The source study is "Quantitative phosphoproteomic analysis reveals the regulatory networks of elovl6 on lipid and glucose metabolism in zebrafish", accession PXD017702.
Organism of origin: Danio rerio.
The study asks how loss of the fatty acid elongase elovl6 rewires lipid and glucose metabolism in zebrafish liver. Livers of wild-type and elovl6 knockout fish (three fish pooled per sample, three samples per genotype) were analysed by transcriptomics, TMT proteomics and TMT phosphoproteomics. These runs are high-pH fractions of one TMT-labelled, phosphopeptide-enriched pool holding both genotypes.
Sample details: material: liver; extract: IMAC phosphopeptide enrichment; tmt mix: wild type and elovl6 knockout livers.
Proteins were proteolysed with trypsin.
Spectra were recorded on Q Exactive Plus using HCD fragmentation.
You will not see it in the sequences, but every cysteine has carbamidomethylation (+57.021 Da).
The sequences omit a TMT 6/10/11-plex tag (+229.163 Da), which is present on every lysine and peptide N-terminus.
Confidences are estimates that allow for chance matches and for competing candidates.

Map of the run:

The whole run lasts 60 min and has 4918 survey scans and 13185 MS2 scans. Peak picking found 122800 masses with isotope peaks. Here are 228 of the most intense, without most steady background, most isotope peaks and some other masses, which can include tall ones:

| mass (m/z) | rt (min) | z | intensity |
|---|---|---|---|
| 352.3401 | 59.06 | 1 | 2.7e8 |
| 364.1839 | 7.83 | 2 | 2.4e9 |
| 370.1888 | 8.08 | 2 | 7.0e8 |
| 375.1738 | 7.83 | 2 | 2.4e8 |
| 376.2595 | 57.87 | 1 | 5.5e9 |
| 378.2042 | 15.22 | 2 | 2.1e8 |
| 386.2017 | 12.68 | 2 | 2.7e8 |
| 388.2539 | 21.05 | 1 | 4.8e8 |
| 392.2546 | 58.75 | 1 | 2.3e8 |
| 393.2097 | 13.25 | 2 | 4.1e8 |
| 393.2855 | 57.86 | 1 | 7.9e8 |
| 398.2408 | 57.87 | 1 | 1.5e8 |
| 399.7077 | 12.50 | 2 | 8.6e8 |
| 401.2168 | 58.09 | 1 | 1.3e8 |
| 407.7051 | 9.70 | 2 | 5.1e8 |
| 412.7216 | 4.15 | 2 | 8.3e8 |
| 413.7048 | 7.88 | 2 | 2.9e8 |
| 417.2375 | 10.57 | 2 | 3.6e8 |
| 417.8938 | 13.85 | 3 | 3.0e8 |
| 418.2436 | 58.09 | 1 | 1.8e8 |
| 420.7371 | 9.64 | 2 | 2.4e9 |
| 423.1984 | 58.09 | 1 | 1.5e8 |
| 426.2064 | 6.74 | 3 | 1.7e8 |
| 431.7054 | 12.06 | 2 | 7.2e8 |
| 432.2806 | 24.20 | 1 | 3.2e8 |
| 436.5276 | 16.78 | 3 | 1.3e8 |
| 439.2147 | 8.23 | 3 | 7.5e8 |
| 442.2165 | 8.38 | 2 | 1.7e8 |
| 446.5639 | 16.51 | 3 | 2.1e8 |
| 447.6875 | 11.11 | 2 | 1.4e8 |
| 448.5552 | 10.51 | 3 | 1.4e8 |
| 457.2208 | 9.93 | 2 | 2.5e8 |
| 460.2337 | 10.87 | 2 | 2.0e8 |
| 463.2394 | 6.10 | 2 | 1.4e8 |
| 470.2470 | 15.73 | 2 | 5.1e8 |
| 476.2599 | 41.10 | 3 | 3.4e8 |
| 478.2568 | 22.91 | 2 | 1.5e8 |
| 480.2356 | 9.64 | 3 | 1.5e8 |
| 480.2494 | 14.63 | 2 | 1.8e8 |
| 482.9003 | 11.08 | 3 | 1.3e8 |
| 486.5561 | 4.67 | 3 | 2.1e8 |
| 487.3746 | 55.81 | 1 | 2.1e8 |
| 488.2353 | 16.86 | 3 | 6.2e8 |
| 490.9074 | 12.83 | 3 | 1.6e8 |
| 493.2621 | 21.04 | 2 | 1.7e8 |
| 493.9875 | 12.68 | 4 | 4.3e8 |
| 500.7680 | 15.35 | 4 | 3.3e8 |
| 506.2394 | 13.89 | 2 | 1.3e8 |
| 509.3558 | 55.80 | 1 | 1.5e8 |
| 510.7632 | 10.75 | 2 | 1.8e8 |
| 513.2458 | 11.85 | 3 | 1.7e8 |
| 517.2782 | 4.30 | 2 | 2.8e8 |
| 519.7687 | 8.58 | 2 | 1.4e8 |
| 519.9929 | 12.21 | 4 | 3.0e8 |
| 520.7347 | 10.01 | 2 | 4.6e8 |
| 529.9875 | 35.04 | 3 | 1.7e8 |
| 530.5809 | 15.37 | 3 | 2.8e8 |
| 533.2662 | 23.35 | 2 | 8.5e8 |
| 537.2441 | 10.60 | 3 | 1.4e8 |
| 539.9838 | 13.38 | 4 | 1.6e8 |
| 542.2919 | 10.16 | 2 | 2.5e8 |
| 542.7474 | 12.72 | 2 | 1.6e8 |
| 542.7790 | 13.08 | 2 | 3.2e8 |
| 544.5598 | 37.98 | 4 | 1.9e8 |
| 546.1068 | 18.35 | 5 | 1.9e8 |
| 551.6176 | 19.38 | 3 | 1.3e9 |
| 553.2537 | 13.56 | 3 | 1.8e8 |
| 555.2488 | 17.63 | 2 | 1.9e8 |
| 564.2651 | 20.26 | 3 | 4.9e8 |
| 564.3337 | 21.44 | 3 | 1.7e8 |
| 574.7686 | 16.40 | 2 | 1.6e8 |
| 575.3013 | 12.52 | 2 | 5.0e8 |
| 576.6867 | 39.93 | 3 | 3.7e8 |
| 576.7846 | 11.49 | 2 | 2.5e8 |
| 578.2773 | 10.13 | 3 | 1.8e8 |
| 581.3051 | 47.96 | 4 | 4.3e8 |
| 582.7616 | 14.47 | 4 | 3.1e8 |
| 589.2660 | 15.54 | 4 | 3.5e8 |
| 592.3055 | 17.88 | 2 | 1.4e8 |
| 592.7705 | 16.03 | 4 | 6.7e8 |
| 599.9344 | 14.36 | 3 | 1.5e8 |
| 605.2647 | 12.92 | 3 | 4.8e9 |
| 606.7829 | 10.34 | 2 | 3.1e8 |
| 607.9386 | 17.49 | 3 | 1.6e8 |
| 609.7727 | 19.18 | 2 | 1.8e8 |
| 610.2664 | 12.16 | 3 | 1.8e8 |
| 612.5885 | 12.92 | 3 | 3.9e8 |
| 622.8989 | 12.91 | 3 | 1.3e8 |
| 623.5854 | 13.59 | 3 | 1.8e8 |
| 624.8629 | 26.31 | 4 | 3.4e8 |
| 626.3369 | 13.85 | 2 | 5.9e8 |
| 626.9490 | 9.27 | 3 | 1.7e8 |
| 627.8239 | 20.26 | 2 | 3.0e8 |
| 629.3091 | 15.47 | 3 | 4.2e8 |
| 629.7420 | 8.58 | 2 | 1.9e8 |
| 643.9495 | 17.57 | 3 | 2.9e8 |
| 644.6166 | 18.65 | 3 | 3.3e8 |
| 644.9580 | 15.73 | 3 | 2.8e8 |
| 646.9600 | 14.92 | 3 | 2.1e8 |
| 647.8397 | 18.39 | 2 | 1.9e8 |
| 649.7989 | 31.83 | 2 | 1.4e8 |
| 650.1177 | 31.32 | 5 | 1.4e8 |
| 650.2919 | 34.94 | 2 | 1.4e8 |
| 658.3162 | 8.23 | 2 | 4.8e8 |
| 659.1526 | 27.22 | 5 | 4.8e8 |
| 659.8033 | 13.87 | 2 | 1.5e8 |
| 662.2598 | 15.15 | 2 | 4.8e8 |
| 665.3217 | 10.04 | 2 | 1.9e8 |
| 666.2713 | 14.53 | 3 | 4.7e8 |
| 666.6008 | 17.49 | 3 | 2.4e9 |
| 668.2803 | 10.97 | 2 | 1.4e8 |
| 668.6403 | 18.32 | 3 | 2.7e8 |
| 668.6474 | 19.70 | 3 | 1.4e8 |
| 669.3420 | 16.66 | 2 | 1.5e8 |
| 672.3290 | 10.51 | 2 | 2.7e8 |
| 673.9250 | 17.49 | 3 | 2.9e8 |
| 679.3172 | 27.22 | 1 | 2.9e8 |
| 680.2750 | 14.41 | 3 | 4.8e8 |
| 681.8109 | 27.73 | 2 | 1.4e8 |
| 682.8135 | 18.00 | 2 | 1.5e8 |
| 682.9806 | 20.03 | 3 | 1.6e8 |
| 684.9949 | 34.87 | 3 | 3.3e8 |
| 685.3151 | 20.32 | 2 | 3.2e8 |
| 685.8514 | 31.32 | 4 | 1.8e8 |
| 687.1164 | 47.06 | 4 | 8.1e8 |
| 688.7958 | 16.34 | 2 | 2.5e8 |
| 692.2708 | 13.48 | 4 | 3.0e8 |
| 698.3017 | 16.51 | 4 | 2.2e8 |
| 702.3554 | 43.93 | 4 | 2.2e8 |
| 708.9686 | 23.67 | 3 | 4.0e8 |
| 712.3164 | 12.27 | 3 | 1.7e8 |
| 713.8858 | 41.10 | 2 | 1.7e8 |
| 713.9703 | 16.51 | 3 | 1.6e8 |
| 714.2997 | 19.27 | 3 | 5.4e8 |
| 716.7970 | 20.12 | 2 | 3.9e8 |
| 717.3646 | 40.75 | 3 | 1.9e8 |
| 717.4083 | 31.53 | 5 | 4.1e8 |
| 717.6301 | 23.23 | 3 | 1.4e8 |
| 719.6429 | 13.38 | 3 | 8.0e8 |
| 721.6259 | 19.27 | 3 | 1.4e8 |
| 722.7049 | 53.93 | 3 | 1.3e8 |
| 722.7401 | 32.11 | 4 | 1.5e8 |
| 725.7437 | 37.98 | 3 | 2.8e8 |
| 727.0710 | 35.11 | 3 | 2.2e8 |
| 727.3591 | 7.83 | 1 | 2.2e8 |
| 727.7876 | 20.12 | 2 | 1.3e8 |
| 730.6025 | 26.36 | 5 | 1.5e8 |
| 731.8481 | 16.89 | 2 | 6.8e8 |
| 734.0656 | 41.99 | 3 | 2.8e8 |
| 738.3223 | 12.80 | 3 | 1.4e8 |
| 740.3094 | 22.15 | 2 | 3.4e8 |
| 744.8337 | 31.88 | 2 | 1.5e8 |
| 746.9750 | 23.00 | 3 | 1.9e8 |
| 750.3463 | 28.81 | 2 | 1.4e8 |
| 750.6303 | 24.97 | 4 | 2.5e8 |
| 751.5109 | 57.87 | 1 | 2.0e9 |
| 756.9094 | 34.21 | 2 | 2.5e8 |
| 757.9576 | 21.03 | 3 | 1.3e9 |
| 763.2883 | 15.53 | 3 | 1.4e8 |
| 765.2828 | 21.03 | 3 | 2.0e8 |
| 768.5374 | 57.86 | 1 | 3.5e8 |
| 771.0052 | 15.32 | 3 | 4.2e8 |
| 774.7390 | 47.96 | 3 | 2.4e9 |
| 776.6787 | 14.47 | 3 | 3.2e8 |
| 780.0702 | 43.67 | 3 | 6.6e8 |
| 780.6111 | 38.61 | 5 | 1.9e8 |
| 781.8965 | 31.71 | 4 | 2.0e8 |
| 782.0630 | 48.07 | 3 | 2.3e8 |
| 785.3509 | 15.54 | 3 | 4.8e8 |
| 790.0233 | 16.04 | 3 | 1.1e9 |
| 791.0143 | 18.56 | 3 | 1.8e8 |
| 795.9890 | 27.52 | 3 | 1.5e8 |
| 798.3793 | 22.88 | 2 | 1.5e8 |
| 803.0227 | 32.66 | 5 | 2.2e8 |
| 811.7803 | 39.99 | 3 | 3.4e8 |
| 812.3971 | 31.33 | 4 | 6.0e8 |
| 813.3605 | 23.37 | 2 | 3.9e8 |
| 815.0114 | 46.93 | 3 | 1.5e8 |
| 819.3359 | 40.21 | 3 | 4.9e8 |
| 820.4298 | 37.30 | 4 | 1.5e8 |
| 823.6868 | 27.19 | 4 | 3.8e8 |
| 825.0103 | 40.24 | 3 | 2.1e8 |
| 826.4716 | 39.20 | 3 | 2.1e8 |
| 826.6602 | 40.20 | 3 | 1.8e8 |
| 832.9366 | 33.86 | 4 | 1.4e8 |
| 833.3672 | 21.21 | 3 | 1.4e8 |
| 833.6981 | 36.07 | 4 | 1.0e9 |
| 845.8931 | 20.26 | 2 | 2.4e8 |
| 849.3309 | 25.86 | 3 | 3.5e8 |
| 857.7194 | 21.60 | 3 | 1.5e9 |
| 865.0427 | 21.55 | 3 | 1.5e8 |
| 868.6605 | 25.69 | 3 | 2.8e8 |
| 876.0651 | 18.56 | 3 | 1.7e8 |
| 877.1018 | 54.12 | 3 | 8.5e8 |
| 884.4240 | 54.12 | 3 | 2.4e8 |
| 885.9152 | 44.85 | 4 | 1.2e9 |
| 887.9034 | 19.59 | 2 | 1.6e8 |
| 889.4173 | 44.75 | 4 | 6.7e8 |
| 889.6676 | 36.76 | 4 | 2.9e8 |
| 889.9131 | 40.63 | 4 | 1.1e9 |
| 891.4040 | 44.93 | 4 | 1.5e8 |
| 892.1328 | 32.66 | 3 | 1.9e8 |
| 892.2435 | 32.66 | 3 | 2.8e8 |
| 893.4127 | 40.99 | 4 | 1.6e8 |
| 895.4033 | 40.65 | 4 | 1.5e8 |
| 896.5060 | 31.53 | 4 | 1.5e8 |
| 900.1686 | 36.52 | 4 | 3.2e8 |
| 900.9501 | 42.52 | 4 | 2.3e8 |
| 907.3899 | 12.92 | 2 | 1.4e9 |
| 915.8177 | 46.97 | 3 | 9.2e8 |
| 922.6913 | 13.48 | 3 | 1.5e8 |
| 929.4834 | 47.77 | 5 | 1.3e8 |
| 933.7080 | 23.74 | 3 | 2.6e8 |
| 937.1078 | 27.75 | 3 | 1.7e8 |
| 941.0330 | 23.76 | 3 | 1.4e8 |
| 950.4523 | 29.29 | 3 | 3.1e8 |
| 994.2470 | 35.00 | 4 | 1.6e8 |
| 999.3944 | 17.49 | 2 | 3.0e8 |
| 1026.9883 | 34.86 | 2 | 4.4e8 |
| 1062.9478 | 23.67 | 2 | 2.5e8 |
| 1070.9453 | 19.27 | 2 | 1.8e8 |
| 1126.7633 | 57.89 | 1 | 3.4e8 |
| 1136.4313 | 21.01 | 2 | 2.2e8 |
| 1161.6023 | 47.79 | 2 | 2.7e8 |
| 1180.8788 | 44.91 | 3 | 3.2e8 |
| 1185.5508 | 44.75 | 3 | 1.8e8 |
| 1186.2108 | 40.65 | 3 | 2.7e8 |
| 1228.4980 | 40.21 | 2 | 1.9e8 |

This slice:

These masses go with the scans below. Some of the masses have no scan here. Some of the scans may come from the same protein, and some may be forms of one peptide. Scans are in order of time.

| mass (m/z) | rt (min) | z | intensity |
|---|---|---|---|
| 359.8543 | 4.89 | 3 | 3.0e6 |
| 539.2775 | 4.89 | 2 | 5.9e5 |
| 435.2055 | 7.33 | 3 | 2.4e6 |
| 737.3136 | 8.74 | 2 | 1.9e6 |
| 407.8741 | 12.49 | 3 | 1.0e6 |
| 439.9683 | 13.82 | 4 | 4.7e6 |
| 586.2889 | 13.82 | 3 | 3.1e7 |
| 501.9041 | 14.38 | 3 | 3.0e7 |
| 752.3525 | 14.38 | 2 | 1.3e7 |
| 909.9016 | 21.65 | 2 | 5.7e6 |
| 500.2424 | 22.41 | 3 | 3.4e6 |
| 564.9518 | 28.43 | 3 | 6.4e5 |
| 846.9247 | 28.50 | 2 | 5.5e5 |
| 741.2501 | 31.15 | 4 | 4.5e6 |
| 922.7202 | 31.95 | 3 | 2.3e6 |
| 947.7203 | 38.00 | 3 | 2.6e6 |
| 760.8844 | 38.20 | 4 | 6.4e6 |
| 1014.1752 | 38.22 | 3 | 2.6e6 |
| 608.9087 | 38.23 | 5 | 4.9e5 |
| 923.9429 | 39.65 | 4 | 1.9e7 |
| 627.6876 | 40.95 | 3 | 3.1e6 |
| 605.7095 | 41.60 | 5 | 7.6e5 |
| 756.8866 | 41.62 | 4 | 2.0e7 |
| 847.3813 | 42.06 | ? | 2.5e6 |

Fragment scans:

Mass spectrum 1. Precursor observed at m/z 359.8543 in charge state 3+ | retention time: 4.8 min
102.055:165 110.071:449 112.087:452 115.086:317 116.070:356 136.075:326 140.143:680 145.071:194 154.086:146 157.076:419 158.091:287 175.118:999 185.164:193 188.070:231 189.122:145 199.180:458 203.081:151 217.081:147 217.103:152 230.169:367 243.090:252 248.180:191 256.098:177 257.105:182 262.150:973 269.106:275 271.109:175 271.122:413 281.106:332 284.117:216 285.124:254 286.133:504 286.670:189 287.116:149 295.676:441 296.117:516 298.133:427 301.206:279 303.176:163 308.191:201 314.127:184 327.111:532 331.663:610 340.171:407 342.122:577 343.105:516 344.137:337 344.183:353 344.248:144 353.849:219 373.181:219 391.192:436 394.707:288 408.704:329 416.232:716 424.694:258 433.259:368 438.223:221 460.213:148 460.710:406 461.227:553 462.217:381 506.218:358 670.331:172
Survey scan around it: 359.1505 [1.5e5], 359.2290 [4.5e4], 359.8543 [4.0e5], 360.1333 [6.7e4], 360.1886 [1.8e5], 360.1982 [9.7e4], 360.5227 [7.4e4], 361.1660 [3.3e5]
Rank 1: ADRDESR
Estimated confidence: 0.99
Fragment assignments:
| m/z | ion |
|---|---|
| 102.055 | Imm-E |
| 112.087 | Imm-R-NH3 |
| 158.091 | y1-NH3 |
| 175.118 | y1 |
| 230.169 | cleaved tag |
| 262.150 | y2 |
| 286.670 | b3++ |
| 301.206 | b1 |
| 331.663 | y5++ |
| 344.183 | b4++ |
| 353.849 | parent-H2O+++ |
| 373.181 | y3-H2O |
| 391.192 | y3 |
| 408.704 | b5++ |
| 416.232 | b2 |
| 506.218 | y4 |
| 670.331 | b4-NH3 |

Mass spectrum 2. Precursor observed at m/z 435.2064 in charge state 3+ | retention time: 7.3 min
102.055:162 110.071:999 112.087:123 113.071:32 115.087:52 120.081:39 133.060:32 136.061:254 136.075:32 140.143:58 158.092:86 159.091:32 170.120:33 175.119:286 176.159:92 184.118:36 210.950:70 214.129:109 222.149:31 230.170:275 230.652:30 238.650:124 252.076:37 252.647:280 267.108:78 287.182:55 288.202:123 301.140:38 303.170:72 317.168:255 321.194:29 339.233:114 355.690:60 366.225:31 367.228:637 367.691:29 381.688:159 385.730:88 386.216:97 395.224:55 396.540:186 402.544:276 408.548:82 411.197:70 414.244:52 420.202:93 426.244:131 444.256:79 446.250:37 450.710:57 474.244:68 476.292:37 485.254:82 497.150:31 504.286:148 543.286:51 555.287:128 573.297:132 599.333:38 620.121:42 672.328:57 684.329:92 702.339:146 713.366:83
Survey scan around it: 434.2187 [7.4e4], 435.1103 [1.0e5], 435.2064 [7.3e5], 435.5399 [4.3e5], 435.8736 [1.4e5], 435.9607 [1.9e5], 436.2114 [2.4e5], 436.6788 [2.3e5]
Rank 1: HHEESS[+79.9663]IR
Estimated confidence: 0.65
Alternative assignments: HHEES[+79.9663]SIR (prob. 0.30)
Too few site-determining ions to place the modification firmly.
Fragment assignments, assuming the first:
| m/z | ion |
|---|---|
| 102.055 | Imm-E |
| 110.071 | Imm-H |
| 112.087 | Imm-R-NH3 |
| 158.092 | y1-NH3 |
| 175.119 | y1 |
| 184.118 | b1++ |
| 230.170 | cleaved tag |
| 252.647 | b2++ |
| 267.108 | internal-HE |
| 288.202 | y2 |
| 317.168 | b3++ |
| 339.233 | a1 |
| 367.228 | b1 |
| 381.688 | b4++ |
| 402.544 | parent-H3PO4+++ |
| 420.202 | y7-H3PO4++ |
| 444.256 | y4-H3PO4 |
| 476.292 | a2 |
| 504.286 | b2 |
| 573.297 | y5-H3PO4 |
| 702.339 | y6-H3PO4 |

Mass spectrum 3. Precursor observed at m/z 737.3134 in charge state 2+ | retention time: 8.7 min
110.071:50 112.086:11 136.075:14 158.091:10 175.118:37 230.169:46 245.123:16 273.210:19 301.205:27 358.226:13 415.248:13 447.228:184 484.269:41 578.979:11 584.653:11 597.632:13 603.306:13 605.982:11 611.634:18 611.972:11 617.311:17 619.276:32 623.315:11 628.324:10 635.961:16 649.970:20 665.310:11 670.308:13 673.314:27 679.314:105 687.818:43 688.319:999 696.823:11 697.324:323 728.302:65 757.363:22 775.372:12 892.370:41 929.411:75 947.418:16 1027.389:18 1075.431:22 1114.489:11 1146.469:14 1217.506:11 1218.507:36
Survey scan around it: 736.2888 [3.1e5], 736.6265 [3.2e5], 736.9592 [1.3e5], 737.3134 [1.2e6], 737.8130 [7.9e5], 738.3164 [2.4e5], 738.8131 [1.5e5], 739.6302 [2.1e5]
Rank 1: AGGS[+79.9663]GSEGDGQSR
Estimated confidence: 0.99
Fragment assignments:
| m/z | ion |
|---|---|
| 112.086 | Imm-R-NH3 |
| 158.091 | y1-NH3 |
| 175.118 | y1 |
| 230.169 | cleaved tag |
| 245.123 | y2-NH3 |
| 273.210 | a1 |
| 301.205 | b1 |
| 358.226 | b2 |
| 415.248 | b3 |
| 447.228 | y4 |
| 484.269 | b4-H3PO4 |
| 619.276 | y6 |
| 628.324 | b6-H3PO4 |
| 688.319 | parent-H3PO4++ |
| 728.302 | parent-H2O++ |
| 757.363 | b7-H3PO4 |
| 892.370 | y9 |
| 929.411 | b9-H3PO4 |
| 1027.389 | b9 |
| 1075.431 | y12-H3PO4 |
| 1114.489 | b11-H3PO4 |

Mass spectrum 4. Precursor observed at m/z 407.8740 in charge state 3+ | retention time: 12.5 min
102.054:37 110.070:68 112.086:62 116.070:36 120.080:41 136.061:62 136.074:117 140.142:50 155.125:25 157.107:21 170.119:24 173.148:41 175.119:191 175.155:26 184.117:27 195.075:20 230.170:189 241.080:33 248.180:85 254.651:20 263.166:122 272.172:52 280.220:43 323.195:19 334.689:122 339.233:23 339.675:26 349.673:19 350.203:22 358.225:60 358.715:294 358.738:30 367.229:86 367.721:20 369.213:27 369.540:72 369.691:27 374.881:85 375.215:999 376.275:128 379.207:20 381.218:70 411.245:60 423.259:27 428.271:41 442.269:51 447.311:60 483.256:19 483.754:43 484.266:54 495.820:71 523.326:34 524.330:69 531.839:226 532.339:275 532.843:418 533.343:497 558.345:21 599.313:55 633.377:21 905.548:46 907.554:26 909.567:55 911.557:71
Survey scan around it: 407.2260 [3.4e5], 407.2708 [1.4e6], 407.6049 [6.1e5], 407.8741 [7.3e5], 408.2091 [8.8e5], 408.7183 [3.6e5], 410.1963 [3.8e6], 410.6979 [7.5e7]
Rank 1: HYS[+79.9663]PPRR
Estimated confidence: 0.95
Fragment assignments:
| m/z | ion |
|---|---|
| 110.070 | Imm-H |
| 112.086 | Imm-R-NH3 |
| 136.074 | Imm-Y |
| 157.107 | y1-H2O |
| 175.119 | y1 |
| 184.117 | b1++ |
| 230.170 | cleaved tag |
| 254.651 | y4-NH3++ |
| 263.166 | y4++ |
| 339.233 | a1 |
| 367.229 | b1 |
| 375.215 | parent-H3PO4+++ |
| 379.207 | y6-H3PO4++ |
| 411.245 | y3-NH3 |
| 428.271 | y3 |
| 599.313 | b3-H3PO4 |

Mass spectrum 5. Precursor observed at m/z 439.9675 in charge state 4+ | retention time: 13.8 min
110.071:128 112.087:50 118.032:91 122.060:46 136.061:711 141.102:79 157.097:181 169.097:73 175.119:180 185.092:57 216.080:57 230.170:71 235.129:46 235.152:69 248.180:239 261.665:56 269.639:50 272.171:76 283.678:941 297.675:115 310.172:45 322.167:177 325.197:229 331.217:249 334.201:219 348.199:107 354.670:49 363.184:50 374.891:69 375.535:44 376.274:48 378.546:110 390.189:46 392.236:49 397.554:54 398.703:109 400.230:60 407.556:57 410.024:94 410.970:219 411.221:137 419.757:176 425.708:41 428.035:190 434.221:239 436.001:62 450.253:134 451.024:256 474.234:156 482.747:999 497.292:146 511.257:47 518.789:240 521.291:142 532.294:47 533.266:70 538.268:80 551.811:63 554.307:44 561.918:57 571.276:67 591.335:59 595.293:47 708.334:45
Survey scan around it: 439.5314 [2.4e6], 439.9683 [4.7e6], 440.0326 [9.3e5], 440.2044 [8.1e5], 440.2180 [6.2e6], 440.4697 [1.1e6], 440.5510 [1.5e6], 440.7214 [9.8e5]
Rank 1: TPS[+79.9663]PTPAAHCRPR
Estimated confidence: 0.95
Fragment assignments:
| m/z | ion |
|---|---|
| 110.071 | Imm-H |
| 112.087 | Imm-R-NH3 |
| 175.119 | y1 |
| 230.170 | cleaved tag |
| 272.171 | y2 |
| 322.167 | y8+++ |
| 331.217 | b1 |
| 354.670 | y5-NH3++ |
| 363.184 | y5++ |
| 390.189 | y6-NH3++ |
| 398.703 | y6++ |
| 425.708 | y7-NH3++ |
| 434.221 | y7++ |
| 474.234 | y8-NH3++ |
| 482.747 | y8++ |
| 497.292 | b3-H3PO4 |
| 533.266 | y9++ |
| 571.276 | y4-NH3 |
| 708.334 | y5-NH3 |

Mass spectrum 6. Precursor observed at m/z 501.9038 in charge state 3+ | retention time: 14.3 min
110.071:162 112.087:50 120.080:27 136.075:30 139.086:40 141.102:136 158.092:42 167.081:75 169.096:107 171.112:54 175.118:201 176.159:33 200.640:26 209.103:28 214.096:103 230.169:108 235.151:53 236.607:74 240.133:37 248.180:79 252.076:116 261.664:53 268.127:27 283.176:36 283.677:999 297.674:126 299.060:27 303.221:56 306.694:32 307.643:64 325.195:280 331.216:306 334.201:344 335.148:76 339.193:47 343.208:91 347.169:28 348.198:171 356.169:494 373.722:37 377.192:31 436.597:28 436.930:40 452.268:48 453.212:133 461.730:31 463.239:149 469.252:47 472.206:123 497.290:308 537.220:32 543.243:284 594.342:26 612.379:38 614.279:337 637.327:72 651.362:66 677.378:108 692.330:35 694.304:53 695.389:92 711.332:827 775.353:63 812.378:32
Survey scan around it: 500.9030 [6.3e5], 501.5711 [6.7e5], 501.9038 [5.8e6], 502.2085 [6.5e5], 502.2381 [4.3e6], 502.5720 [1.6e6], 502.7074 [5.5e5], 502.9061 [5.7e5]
Against scan 5, the neutral mass is about 253.15 Da lighter. The peaks in common include scan 5's b1 and y1. Shifted by that mass, divided by the ion's charge: that scan's y5++ to 236.607 (y3++ here), y7++ to 307.643 (y5++ here), y8++ to 356.169 (y6++ here).
Rank 1: TPS[+79.9663]PTPAAHCR
Estimated confidence: 0.95
Fragment assignments:
| m/z | ion |
|---|---|
| 110.071 | Imm-H |
| 112.087 | Imm-R-NH3 |
| 141.102 | internal-PA-CO |
| 158.092 | y1-NH3 |
| 169.096 | internal-PA |
| 175.118 | y1 |
| 209.103 | internal-AH |
| 230.169 | cleaved tag |
| 236.607 | y3++ |
| 240.133 | internal-PAA |
| 303.221 | a1 |
| 307.643 | y5++ |
| 331.216 | b1 |
| 335.148 | y2 |
| 356.169 | y6++ |
| 377.192 | internal-PAAH |
| 472.206 | y3 |
| 497.290 | b3-H3PO4 |
| 537.220 | internal-PAAHC |
| 543.243 | y4 |
| 594.342 | b4-H3PO4 |
| 614.279 | y5 |
| 694.304 | y6-NH3 |
| 695.389 | b5-H3PO4 |
| 711.332 | y6 |
| 775.353 | b5-H2O |
| 812.378 | y7 |

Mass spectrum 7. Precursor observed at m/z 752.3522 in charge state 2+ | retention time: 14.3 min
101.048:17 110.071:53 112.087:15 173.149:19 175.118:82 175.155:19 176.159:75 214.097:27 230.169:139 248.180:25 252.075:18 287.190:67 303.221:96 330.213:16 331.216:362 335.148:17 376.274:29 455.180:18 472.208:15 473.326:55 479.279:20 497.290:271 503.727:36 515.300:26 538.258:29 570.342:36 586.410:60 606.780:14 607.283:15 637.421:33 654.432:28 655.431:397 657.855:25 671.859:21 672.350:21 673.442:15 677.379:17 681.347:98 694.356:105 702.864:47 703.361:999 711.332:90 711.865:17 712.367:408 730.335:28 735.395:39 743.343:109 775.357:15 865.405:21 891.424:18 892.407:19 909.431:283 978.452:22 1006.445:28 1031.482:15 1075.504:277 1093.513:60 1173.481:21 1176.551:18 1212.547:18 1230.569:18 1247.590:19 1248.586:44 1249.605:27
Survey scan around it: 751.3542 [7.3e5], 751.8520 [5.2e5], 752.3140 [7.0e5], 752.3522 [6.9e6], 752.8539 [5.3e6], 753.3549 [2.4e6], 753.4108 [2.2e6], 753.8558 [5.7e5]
The same neutral mass as scan 6, at another charge and at about the same time. Shared peaks include that scan's b1, y1, y2, y3 and y6.
Rank 1: TPS[+79.9663]PTPAAHCR
Estimated confidence: 0.99
Fragment assignments:
| m/z | ion |
|---|---|
| 110.071 | Imm-H |
| 112.087 | Imm-R-NH3 |
| 175.118 | y1 |
| 230.169 | cleaved tag |
| 303.221 | a1 |
| 331.216 | b1 |
| 335.148 | y2 |
| 455.180 | y3-NH3 |
| 472.208 | y3 |
| 497.290 | b3-H3PO4 |
| 538.258 | y10-H3PO4++ |
| 703.361 | parent-H3PO4++ |
| 711.332 | y6 |
| 743.343 | parent-H2O++ |
| 775.357 | b5-H2O |
| 891.424 | y8-H2O |
| 892.407 | y8-NH3 |
| 909.431 | y8 |
| 978.452 | y9-H3PO4 |
| 1075.504 | y10-H3PO4 |
| 1173.481 | y10 |

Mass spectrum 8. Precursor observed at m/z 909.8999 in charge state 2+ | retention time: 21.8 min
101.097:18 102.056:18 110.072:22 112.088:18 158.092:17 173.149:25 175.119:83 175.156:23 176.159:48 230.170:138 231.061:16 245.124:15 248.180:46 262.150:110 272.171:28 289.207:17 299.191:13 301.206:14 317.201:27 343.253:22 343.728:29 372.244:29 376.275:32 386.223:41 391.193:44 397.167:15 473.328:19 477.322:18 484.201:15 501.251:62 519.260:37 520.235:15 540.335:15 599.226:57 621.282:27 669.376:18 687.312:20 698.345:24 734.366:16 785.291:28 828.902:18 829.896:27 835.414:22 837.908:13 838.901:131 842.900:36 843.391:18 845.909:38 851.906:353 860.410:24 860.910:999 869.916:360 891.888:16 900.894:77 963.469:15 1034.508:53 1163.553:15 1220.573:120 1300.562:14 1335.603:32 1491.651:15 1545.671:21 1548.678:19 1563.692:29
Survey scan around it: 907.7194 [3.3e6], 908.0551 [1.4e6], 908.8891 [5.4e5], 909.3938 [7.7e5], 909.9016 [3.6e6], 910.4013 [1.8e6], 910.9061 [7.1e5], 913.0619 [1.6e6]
Rank 1: S[+79.9663]SDGEAQTLTEESR
Estimated confidence: 0.60
Alternative assignments: SS[+79.9663]DGEAQTLTEESR (prob. 0.40)
Too few site-determining ions to place the modification firmly.
Fragment assignments, assuming the first:
| m/z | ion |
|---|---|
| 102.056 | Imm-E |
| 112.088 | Imm-R-NH3 |
| 158.092 | y1-NH3 |
| 175.119 | y1 |
| 230.170 | cleaved tag |
| 245.124 | y2-NH3 |
| 262.150 | y2 |
| 386.223 | b2-H3PO4 |
| 391.193 | y3 |
| 397.167 | b1 |
| 484.201 | b2 |
| 501.251 | b3-H3PO4 |
| 520.235 | y4 |
| 599.226 | b3 |
| 621.282 | y5 |
| 687.312 | b5-H3PO4 |
| 734.366 | y6 |
| 785.291 | b5 |
| 835.414 | y7 |
| 860.910 | parent-H3PO4++ |
| 900.894 | parent-H2O++ |
| 963.469 | y8 |
| 1034.508 | y9 |
| 1163.553 | y10 |
| 1220.573 | y11 |
| 1335.603 | y12 |

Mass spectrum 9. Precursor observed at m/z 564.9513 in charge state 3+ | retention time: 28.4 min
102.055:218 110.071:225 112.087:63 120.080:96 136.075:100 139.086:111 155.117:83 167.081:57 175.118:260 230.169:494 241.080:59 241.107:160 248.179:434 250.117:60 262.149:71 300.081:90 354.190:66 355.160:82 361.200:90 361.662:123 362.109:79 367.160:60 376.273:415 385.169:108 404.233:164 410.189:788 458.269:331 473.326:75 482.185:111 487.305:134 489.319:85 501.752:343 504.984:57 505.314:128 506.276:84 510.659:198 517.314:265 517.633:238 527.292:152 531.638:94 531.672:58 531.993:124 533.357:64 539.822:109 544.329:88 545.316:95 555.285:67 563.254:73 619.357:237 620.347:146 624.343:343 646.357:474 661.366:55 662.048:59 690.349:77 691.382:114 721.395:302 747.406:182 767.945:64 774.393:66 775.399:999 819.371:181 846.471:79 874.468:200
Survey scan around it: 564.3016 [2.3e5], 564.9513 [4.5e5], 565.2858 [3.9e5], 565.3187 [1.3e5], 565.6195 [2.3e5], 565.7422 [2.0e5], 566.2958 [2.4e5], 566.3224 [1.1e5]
Rank 1: SSIEEVPPS[+79.9663]PVSR
Estimated confidence: 0.99
Fragment assignments:
| m/z | ion |
|---|---|
| 102.055 | Imm-E |
| 112.087 | Imm-R-NH3 |
| 175.118 | y1 |
| 230.169 | cleaved tag |
| 262.149 | y2 |
| 361.200 | y7-H3PO4++ |
| 361.662 | y6++ |
| 362.109 | internal-PPS[+79.9663] |
| 404.233 | b2 |
| 410.189 | y7++ |
| 458.269 | y4 |
| 489.319 | a3 |
| 517.314 | b3 |
| 527.292 | y5-H3PO4 |
| 624.343 | y6-H3PO4 |
| 646.357 | b4 |
| 721.395 | y7-H3PO4 |
| 747.406 | a5 |
| 775.399 | b5 |
| 819.371 | y7 |
| 846.471 | a6 |
| 874.468 | b6 |

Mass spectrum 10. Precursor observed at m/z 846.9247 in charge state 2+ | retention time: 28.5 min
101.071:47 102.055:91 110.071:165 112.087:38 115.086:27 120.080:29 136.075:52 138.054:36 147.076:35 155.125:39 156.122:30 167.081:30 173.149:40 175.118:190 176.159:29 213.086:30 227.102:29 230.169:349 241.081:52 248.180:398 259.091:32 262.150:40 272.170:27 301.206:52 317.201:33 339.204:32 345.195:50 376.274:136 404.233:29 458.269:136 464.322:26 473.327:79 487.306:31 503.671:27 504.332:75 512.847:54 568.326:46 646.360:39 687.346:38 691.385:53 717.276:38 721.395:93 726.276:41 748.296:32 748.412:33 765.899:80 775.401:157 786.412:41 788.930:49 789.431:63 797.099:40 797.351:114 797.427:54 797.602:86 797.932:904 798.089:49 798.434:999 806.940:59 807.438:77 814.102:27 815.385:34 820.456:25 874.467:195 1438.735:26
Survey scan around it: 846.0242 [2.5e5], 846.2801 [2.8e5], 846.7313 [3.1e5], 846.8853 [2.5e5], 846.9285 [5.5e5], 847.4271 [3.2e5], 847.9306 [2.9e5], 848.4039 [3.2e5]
The same neutral mass as scan 9, in a different charge state and at about the same time. Shared peaks include that scan's b2, b4, b5, b6, y1, y2 and y4.
Rank 1: SSIEEVPPS[+79.9663]PVSR
Estimated confidence: 0.99
Fragment assignments:
| m/z | ion |
|---|---|
| 102.055 | Imm-E |
| 112.087 | Imm-R-NH3 |
| 175.118 | y1 |
| 230.169 | cleaved tag |
| 262.150 | y2 |
| 317.201 | b1 |
| 404.233 | b2 |
| 458.269 | y4 |
| 646.360 | b4 |
| 721.395 | y7-H3PO4 |
| 775.401 | b5 |
| 797.932 | parent-H3PO4++ |
| 798.434 | parent-H3PO4++ M+1 |
| 820.456 | y8-H3PO4 |
| 874.467 | b6 |

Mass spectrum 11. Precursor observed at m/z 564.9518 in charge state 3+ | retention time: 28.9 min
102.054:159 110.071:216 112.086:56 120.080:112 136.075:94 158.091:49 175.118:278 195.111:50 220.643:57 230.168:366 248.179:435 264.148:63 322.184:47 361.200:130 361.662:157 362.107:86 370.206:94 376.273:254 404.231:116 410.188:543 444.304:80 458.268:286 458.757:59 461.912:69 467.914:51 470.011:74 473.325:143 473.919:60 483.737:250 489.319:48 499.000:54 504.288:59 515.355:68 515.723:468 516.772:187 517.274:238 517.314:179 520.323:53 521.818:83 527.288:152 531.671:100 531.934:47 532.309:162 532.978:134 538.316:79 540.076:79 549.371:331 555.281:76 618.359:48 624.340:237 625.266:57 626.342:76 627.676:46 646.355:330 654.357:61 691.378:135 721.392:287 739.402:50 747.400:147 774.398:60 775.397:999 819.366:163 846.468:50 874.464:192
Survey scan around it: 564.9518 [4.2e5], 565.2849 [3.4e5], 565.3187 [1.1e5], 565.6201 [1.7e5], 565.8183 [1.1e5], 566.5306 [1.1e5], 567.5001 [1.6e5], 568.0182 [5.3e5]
The same neutral mass as scan 10, in a different charge state and at about the same time. Recurring here: scan 10's b2, b4, b5, b6, y1 and y4.
Rank 1: SSIEEVPPS[+79.9663]PVSR
Estimated confidence: 0.98
Fragment assignments:
| m/z | ion |
|---|---|
| 102.054 | Imm-E |
| 112.086 | Imm-R-NH3 |
| 158.091 | y1-NH3 |
| 175.118 | y1 |
| 195.111 | internal-PP |
| 230.168 | cleaved tag |
| 264.148 | y5-H3PO4++ |
| 361.200 | y7-H3PO4++ |
| 361.662 | y6++ |
| 362.107 | internal-PPS[+79.9663] |
| 404.231 | b2 |
| 410.188 | y7++ |
| 458.268 | y4 |
| 489.319 | a3 |
| 517.314 | b3 |
| 527.288 | y5-H3PO4 |
| 618.359 | a4 |
| 624.340 | y6-H3PO4 |
| 625.266 | y5 |
| 646.355 | b4 |
| 721.392 | y7-H3PO4 |
| 747.400 | a5 |
| 775.397 | b5 |
| 819.366 | y7 |
| 846.468 | a6 |
| 874.464 | b6 |

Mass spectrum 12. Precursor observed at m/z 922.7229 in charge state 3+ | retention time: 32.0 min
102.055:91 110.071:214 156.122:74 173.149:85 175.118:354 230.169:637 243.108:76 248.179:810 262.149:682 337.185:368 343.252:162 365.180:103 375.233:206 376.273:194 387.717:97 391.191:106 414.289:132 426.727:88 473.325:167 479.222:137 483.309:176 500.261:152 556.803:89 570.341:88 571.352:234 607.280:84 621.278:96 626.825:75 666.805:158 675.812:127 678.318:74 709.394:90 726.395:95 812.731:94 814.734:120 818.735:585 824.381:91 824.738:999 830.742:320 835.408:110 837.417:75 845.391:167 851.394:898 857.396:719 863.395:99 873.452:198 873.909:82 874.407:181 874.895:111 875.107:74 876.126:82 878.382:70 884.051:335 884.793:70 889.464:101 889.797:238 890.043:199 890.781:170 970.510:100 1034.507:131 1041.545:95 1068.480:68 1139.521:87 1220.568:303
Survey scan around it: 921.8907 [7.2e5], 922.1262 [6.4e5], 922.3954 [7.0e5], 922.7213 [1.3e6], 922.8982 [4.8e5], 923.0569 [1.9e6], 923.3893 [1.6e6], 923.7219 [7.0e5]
Rank 1: LAS[+79.9663]SSS[+79.9663]VRSS[+79.9663]DGEAQTLTEESR
Estimated confidence: 0.25
Alternative assignments: LAS[+79.9663]SSS[+79.9663]VRS[+79.9663]SDGEAQTLTEESR (prob. 0.25); LAS[+79.9663]SS[+79.9663]SVRSS[+79.9663]DGEAQTLTEESR (prob. 0.05); LAS[+79.9663]SS[+79.9663]SVRS[+79.9663]SDGEAQTLTEESR (prob. 0.05)
Too few site-determining ions to place the modification firmly.
Fragment assignments, assuming the first:
| m/z | ion |
|---|---|
| 102.055 | Imm-E |
| 175.118 | y1 |
| 230.169 | cleaved tag |
| 262.149 | y2 |
| 343.252 | b1 |
| 391.191 | y3 |
| 414.289 | b2 |
| 483.309 | b3-H3PO4 |
| 570.341 | b4-H3PO4 |
| 621.278 | y5 |
| 835.408 | y7 |
| 873.909 | y16-H3PO4++ |
| 1034.507 | y9 |
| 1220.568 | y11 |

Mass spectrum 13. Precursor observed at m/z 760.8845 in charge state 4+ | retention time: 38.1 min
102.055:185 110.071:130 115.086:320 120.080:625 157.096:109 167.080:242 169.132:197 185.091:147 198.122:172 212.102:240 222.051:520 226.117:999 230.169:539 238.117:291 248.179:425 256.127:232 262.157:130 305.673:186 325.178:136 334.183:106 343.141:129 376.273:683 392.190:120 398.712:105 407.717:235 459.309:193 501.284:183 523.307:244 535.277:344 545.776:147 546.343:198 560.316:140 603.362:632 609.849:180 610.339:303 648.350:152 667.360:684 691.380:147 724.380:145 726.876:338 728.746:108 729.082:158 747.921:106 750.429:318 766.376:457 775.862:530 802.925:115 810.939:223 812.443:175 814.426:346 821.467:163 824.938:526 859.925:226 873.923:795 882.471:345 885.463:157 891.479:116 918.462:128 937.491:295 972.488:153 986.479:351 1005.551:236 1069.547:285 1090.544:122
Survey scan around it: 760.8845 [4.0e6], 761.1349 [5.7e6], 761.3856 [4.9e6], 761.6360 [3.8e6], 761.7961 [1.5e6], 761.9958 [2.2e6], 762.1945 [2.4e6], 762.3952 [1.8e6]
Rank 1: T[+79.9663]TSFAESCKPVPQPSAFGSM[+15.9949]K
Estimated confidence: 0.40
Alternative assignments: TTS[+79.9663]FAESCKPVPQPSAFGSM[+15.9949]K (prob. 0.35); TT[+79.9663]SFAESCKPVPQPSAFGSM[+15.9949]K (prob. 0.20)
Too few site-determining ions to place the modification firmly.
Fragment assignments, assuming the first:
| m/z | ion |
|---|---|
| 102.055 | Imm-E |
| 120.080 | Imm-F |
| 157.096 | internal-PS-CO |
| 167.080 | internal-PS-H2O |
| 185.091 | internal-PS |
| 198.122 | internal-PQ-CO |
| 226.117 | internal-PQ |
| 230.169 | cleaved tag |
| 238.117 | internal-PSA-H2O |
| 256.127 | internal-PSA |
| 262.157 | y2++ |
| 305.673 | y3++ |
| 325.178 | y4-H2O++ |
| 334.183 | y4++ |
| 376.273 | y1 |
| 398.712 | y5-H2O++ |
| 407.717 | y5++ |
| 459.309 | y2-CH4SO |
| 501.284 | b3-H3PO4 |
| 523.307 | y2 |
| 535.277 | y8++ |
| 546.343 | y3-CH4SO |
| 603.362 | y4-CH4SO |
| 610.339 | y3 |
| 648.350 | b4-H3PO4 |
| 667.360 | y4 |
| 726.876 | b9-H3PO4++ |
| 750.429 | y5-CH4SO |
| 775.862 | b9++ |
| 814.426 | y5 |
| 821.467 | y6-CH4SO |
| 824.938 | b11-H3PO4++ |
| 873.923 | b11++ |
| 885.463 | y6 |
| 937.491 | b13-H3PO4++ |
| 972.488 | y7 |
| 986.479 | b13++ |
| 1005.551 | y8-CH4SO |
| 1069.547 | y8 |

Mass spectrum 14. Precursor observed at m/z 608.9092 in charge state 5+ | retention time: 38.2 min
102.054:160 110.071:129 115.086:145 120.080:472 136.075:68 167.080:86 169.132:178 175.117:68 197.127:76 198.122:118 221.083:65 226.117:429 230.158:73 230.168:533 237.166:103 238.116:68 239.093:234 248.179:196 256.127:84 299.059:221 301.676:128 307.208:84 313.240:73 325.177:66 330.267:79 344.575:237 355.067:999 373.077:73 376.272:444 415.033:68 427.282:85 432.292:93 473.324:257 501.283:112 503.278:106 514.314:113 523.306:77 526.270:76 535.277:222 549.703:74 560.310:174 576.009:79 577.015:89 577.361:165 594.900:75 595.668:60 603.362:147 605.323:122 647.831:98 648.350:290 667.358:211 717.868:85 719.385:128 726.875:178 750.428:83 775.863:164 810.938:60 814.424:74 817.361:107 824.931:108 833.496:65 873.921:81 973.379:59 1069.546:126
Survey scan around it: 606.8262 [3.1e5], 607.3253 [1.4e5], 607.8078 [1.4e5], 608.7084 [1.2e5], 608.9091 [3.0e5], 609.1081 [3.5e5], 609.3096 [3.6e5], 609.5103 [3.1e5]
Rank 1: TTS[+79.9663]FAESCKPVPQPSAFGSM[+15.9949]K
Estimated confidence: 0.55
Alternative assignments: TT[+79.9663]SFAESCKPVPQPSAFGSM[+15.9949]K (prob. 0.30); T[+79.9663]TSFAESCKPVPQPSAFGSM[+15.9949]K (prob. 0.15)
Too few site-determining ions to place the modification firmly.
Fragment assignments, assuming the first:
| m/z | ion |
|---|---|
| 102.054 | Imm-E |
| 120.080 | Imm-F |
| 230.168 | cleaved tag |
| 238.116 | internal-PSA-H2O |
| 256.127 | internal-PSA |
| 325.177 | y4-H2O++ |
| 376.272 | y1 |
| 501.283 | b3-H3PO4 |
| 503.278 | y8-CH4SO++ |
| 523.306 | y2 |
| 526.270 | y8-H2O++ |
| 535.277 | y8++ |
| 603.362 | y4-CH4SO |
| 605.323 | internal-SCK |
| 647.831 | y10++ |
| 648.350 | b4-H3PO4 |
| 667.358 | y4 |
| 719.385 | b5-H3PO4 |
| 726.875 | b9-H3PO4++ |
| 750.428 | y5-CH4SO |
| 775.863 | b9++ |
| 814.424 | y5 |
| 817.361 | b5 |
| 824.931 | b11-H3PO4++ |
| 873.921 | b11++ |
| 1069.546 | y8 |

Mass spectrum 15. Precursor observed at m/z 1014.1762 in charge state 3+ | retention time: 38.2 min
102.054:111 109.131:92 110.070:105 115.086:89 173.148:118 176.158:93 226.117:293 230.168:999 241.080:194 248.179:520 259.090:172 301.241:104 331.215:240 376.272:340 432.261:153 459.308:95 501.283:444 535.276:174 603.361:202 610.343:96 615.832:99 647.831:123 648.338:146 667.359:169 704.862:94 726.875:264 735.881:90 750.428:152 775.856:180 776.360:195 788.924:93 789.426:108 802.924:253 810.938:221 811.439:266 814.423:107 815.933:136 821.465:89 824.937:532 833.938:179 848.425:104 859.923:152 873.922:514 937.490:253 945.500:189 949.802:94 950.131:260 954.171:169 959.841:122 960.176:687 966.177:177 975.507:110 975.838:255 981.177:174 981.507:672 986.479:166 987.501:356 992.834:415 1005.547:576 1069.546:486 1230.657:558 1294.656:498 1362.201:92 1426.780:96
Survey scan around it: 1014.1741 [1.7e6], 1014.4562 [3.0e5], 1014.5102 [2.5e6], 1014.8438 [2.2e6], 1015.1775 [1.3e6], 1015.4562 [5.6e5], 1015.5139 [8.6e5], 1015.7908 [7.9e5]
Rank 1: TTS[+79.9663]FAESCKPVPQPSAFGSM[+15.9949]K
Estimated confidence: 0.95
Fragment assignments:
| m/z | ion |
|---|---|
| 102.054 | Imm-E |
| 230.168 | cleaved tag |
| 331.215 | b1 |
| 376.272 | y1 |
| 432.261 | b2 |
| 459.308 | y2-CH4SO |
| 501.283 | b3-H3PO4 |
| 535.276 | y8++ |
| 603.361 | y4-CH4SO |
| 610.343 | y3 |
| 615.832 | y10-CH4SO++ |
| 647.831 | y10++ |
| 648.338 | y10++ M+1 |
| 667.359 | y4 |
| 726.875 | b9-H3PO4++ |
| 750.428 | y5-CH4SO |
| 775.856 | b9++ |
| 776.360 | b9++ M+1 |
| 814.423 | y5 |
| 821.465 | y6-CH4SO |
| 824.937 | b11-H3PO4++ |
| 848.425 | b6-H3PO4 |
| 873.922 | b11++ |
| 937.490 | b13-H3PO4++ |
| 981.507 | parent-H3PO4+++ |
| 986.479 | b13++ |
| 992.834 | parent-CH4SO+++ |
| 1005.547 | y8-CH4SO |
| 1069.546 | y8 |
| 1230.657 | y10-CH4SO |
| 1294.656 | y10 |
| 1426.780 | y12-CH4SO |

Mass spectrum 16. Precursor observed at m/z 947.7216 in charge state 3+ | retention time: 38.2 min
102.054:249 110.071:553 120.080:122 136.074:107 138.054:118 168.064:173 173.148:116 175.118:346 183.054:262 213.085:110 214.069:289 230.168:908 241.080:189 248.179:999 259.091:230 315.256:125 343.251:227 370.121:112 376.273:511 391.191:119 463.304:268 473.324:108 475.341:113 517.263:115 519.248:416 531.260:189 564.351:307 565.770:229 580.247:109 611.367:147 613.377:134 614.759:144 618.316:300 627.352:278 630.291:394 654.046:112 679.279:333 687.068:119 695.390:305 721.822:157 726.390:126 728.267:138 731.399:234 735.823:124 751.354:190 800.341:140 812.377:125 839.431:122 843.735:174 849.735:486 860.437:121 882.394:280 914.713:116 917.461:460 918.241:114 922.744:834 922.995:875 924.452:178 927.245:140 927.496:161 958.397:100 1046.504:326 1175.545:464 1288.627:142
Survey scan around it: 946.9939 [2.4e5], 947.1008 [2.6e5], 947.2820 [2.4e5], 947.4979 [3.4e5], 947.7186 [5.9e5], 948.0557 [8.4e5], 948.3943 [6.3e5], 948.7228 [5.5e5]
Rank 1: IQGT[+79.9663]DS[+79.9663]EHS[+79.9663]EIEEGEIVGASER
Estimated confidence: 0.95
Fragment assignments:
| m/z | ion |
|---|---|
| 102.054 | Imm-E |
| 110.071 | Imm-H |
| 175.118 | y1 |
| 230.168 | cleaved tag |
| 315.256 | a1 |
| 343.251 | b1 |
| 391.191 | y3 |
| 519.248 | y5 |
| 580.247 | b8-H3PO4++ |
| 611.367 | b4-H3PO4 |
| 618.316 | y6 |
| 726.390 | b5-H3PO4 |
| 728.267 | b10-H3PO4++ |
| 731.399 | y7 |
| 812.377 | y15-H3PO4++ |
| 860.437 | y8 |
| 917.461 | y9 |
| 1046.504 | y10 |
| 1175.545 | y11 |
| 1288.627 | y12 |

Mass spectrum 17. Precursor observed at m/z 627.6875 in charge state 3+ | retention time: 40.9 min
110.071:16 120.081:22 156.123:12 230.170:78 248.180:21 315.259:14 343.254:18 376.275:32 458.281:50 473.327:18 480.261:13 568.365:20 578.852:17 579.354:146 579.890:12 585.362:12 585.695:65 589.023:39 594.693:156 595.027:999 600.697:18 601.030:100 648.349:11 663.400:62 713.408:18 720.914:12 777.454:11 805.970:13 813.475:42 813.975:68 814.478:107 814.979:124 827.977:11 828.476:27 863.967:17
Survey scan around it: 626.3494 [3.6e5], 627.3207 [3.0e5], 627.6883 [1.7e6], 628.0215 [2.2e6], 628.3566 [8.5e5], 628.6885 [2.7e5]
Rank 1: no peptide assigned

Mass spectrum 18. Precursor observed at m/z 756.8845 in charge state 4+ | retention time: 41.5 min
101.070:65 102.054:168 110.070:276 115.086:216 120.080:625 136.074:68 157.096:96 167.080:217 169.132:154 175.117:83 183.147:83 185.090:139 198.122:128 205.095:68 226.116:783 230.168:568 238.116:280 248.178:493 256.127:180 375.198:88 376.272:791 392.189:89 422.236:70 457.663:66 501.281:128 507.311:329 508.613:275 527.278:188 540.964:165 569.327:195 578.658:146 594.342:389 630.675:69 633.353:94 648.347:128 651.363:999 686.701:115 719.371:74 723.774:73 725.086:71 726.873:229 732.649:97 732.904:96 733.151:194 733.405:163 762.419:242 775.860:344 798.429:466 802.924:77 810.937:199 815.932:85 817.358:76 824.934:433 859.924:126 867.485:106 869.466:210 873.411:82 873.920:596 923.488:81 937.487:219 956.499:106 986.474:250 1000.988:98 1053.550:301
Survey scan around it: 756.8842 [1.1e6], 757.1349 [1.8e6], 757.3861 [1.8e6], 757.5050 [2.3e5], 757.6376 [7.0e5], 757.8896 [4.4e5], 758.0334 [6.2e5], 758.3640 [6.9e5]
Rank 1: TTS[+79.9663]FAESCKPVPQPSAFGSMK
Estimated confidence: 0.40
Alternative assignments: T[+79.9663]TSFAESCKPVPQPSAFGSMK (prob. 0.35); TT[+79.9663]SFAESCKPVPQPSAFGSMK (prob. 0.20)
Too few site-determining ions to place the modification firmly.
Fragment assignments, assuming the first:
| m/z | ion |
|---|---|
| 101.070 | Imm-Q |
| 102.054 | Imm-E |
| 120.080 | Imm-F |
| 157.096 | internal-PS-CO |
| 167.080 | internal-PS-H2O |
| 185.090 | internal-PS |
| 198.122 | internal-PQ-CO |
| 205.095 | internal-FG |
| 226.116 | internal-PQ |
| 230.168 | cleaved tag |
| 238.116 | internal-PSA-H2O |
| 256.127 | internal-PSA |
| 376.272 | y1 |
| 422.236 | internal-PVPQ |
| 501.281 | b3-H3PO4 |
| 507.311 | y2 |
| 527.278 | y8++ |
| 594.342 | y3 |
| 633.353 | y4-H2O |
| 648.347 | b4-H3PO4 |
| 651.363 | y4 |
| 726.873 | b9-H3PO4++ |
| 775.860 | b9++ |
| 798.429 | y5 |
| 817.358 | b5 |
| 824.934 | b11-H3PO4++ |
| 869.466 | y6 |
| 873.920 | b11++ |
| 937.487 | b13-H3PO4++ |
| 956.499 | y7 |
| 986.474 | b13++ |
| 1053.550 | y8 |

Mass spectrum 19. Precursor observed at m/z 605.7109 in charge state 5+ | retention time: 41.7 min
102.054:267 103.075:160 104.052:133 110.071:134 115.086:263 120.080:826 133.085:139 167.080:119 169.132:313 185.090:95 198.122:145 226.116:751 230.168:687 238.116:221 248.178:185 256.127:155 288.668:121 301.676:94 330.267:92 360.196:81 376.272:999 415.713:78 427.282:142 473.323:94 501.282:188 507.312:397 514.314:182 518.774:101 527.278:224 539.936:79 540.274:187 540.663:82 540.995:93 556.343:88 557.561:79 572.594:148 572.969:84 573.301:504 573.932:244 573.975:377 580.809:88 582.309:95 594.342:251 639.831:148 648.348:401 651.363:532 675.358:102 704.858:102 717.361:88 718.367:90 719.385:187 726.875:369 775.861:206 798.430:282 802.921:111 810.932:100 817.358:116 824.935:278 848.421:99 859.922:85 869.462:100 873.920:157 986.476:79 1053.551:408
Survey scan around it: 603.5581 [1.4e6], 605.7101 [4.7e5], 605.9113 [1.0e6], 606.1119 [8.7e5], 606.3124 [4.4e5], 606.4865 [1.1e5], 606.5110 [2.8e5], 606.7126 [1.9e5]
Compared with scan 15, this peptide measures about 15.99 Da lighter. The peaks in common include that scan's b9++, b11++, b13++ and y1. Moved by the same mass, divided by the ion's charge: scan 15's y3 to 594.342, y4 to 651.363, y5 to 798.430, y8 to 1053.551, y8++ to 527.278.
Rank 1: TTS[+79.9663]FAESCKPVPQPSAFGSMK
Estimated confidence: 0.50
Alternative assignments: TT[+79.9663]SFAESCKPVPQPSAFGSMK (prob. 0.25); T[+79.9663]TSFAESCKPVPQPSAFGSMK (prob. 0.20)
Too few site-determining ions to place the modification firmly.
Fragment assignments, assuming the first:
| m/z | ion |
|---|---|
| 102.054 | Imm-E |
| 104.052 | Imm-M |
| 120.080 | Imm-F |
| 167.080 | internal-PS-H2O |
| 185.090 | internal-PS |
| 198.122 | internal-PQ-CO |
| 226.116 | internal-PQ |
| 230.168 | cleaved tag |
| 238.116 | internal-PSA-H2O |
| 256.127 | internal-PSA |
| 288.668 | y3-H2O++ |
| 376.272 | y1 |
| 501.282 | b3-H3PO4 |
| 507.312 | y2 |
| 527.278 | y8++ |
| 594.342 | y3 |
| 639.831 | y10++ |
| 648.348 | b4-H3PO4 |
| 651.363 | y4 |
| 719.385 | b5-H3PO4 |
| 726.875 | b9-H3PO4++ |
| 775.861 | b9++ |
| 798.430 | y5 |
| 817.358 | b5 |
| 824.935 | b11-H3PO4++ |
| 848.421 | b6-H3PO4 |
| 869.462 | y6 |
| 873.920 | b11++ |
| 986.476 | b13++ |
| 1053.551 | y8 |

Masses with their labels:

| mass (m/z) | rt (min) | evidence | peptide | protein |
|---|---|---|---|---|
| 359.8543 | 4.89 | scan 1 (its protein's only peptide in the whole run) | ADRDESR | limch1b (rests on one peptide) |
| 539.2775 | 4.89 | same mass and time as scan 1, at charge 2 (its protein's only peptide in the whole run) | ADRDESR | limch1b (rests on one peptide) |
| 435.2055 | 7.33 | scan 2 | HHEESS[+79.9663]IR (site uncertain) | esyt1b |
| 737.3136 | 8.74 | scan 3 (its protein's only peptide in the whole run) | AGGS[+79.9663]GSEGDGQSR | znf384b (rests on one peptide) |
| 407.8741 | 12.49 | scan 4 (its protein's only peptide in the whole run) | HYS[+79.9663]PPRR | myo15aa (rests on one peptide) |
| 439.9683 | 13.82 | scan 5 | TPS[+79.9663]PTPAAHCRPR | bag3 |
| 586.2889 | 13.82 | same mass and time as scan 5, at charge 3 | TPS[+79.9663]PTPAAHCRPR | bag3 |
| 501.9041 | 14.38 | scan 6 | TPS[+79.9663]PTPAAHCR | bag3 |
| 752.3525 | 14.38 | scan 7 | TPS[+79.9663]PTPAAHCR | bag3 |
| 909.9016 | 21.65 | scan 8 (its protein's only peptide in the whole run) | S[+79.9663]SDGEAQTLTEESR (site uncertain) | Arf-GAP with coiled-coil, ANK repeat and PH domain-containing protein 2-like isoform X1 (A0AC58IHQ1) (rests on one peptide) |
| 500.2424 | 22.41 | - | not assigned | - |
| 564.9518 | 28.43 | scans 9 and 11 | SSIEEVPPS[+79.9663]PVSR | esyt1b |
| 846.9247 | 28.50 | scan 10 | SSIEEVPPS[+79.9663]PVSR | esyt1b |
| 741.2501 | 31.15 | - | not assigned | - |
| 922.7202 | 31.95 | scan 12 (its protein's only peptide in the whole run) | LAS[+79.9663]SSS[+79.9663]VRSS[+79.9663]DGEAQTLTEESR (only a guess) | Arf-GAP with coiled-coil, ANK repeat and PH domain-containing protein 2-like isoform X1 (A0AC58IHQ1), if the peptide is right (rests on one peptide) |
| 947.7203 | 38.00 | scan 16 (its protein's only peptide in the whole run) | IQGT[+79.9663]DS[+79.9663]EHS[+79.9663]EIEEGEIVGASER | scaf1 (rests on one peptide) |
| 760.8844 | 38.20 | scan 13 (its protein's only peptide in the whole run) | T[+79.9663]TSFAESCKPVPQPSAFGSM[+15.9949]K (site uncertain) | gsk3ba (rests on one peptide) |
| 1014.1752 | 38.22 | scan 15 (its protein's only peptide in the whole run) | TTS[+79.9663]FAESCKPVPQPSAFGSM[+15.9949]K | gsk3ba (rests on one peptide) |
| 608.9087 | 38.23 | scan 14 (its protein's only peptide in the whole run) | TTS[+79.9663]FAESCKPVPQPSAFGSM[+15.9949]K (site uncertain) | gsk3ba (rests on one peptide) |
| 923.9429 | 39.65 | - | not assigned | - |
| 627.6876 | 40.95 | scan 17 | not assigned | - |
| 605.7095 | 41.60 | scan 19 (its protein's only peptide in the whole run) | TTS[+79.9663]FAESCKPVPQPSAFGSMK (site uncertain) | gsk3ba (rests on one peptide) |
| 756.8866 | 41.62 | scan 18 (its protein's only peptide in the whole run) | TTS[+79.9663]FAESCKPVPQPSAFGSMK (site uncertain) | gsk3ba (rests on one peptide) |
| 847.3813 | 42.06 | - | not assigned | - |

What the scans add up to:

- Scans 2, 9, 10 and 11: 2 peptides of Extended synaptotagmin-1 isoform X1 (esyt1b, A0A8N7T8M6). These scans cover residues 905-912 and 923-935 of its 1827 residues.
- Scans 5, 6 and 7: 2 peptides of BAG family molecular chaperone regulator 3 (bag3, A0A8M1N1F2). These scans cover residues 134-146 of its 480 residues.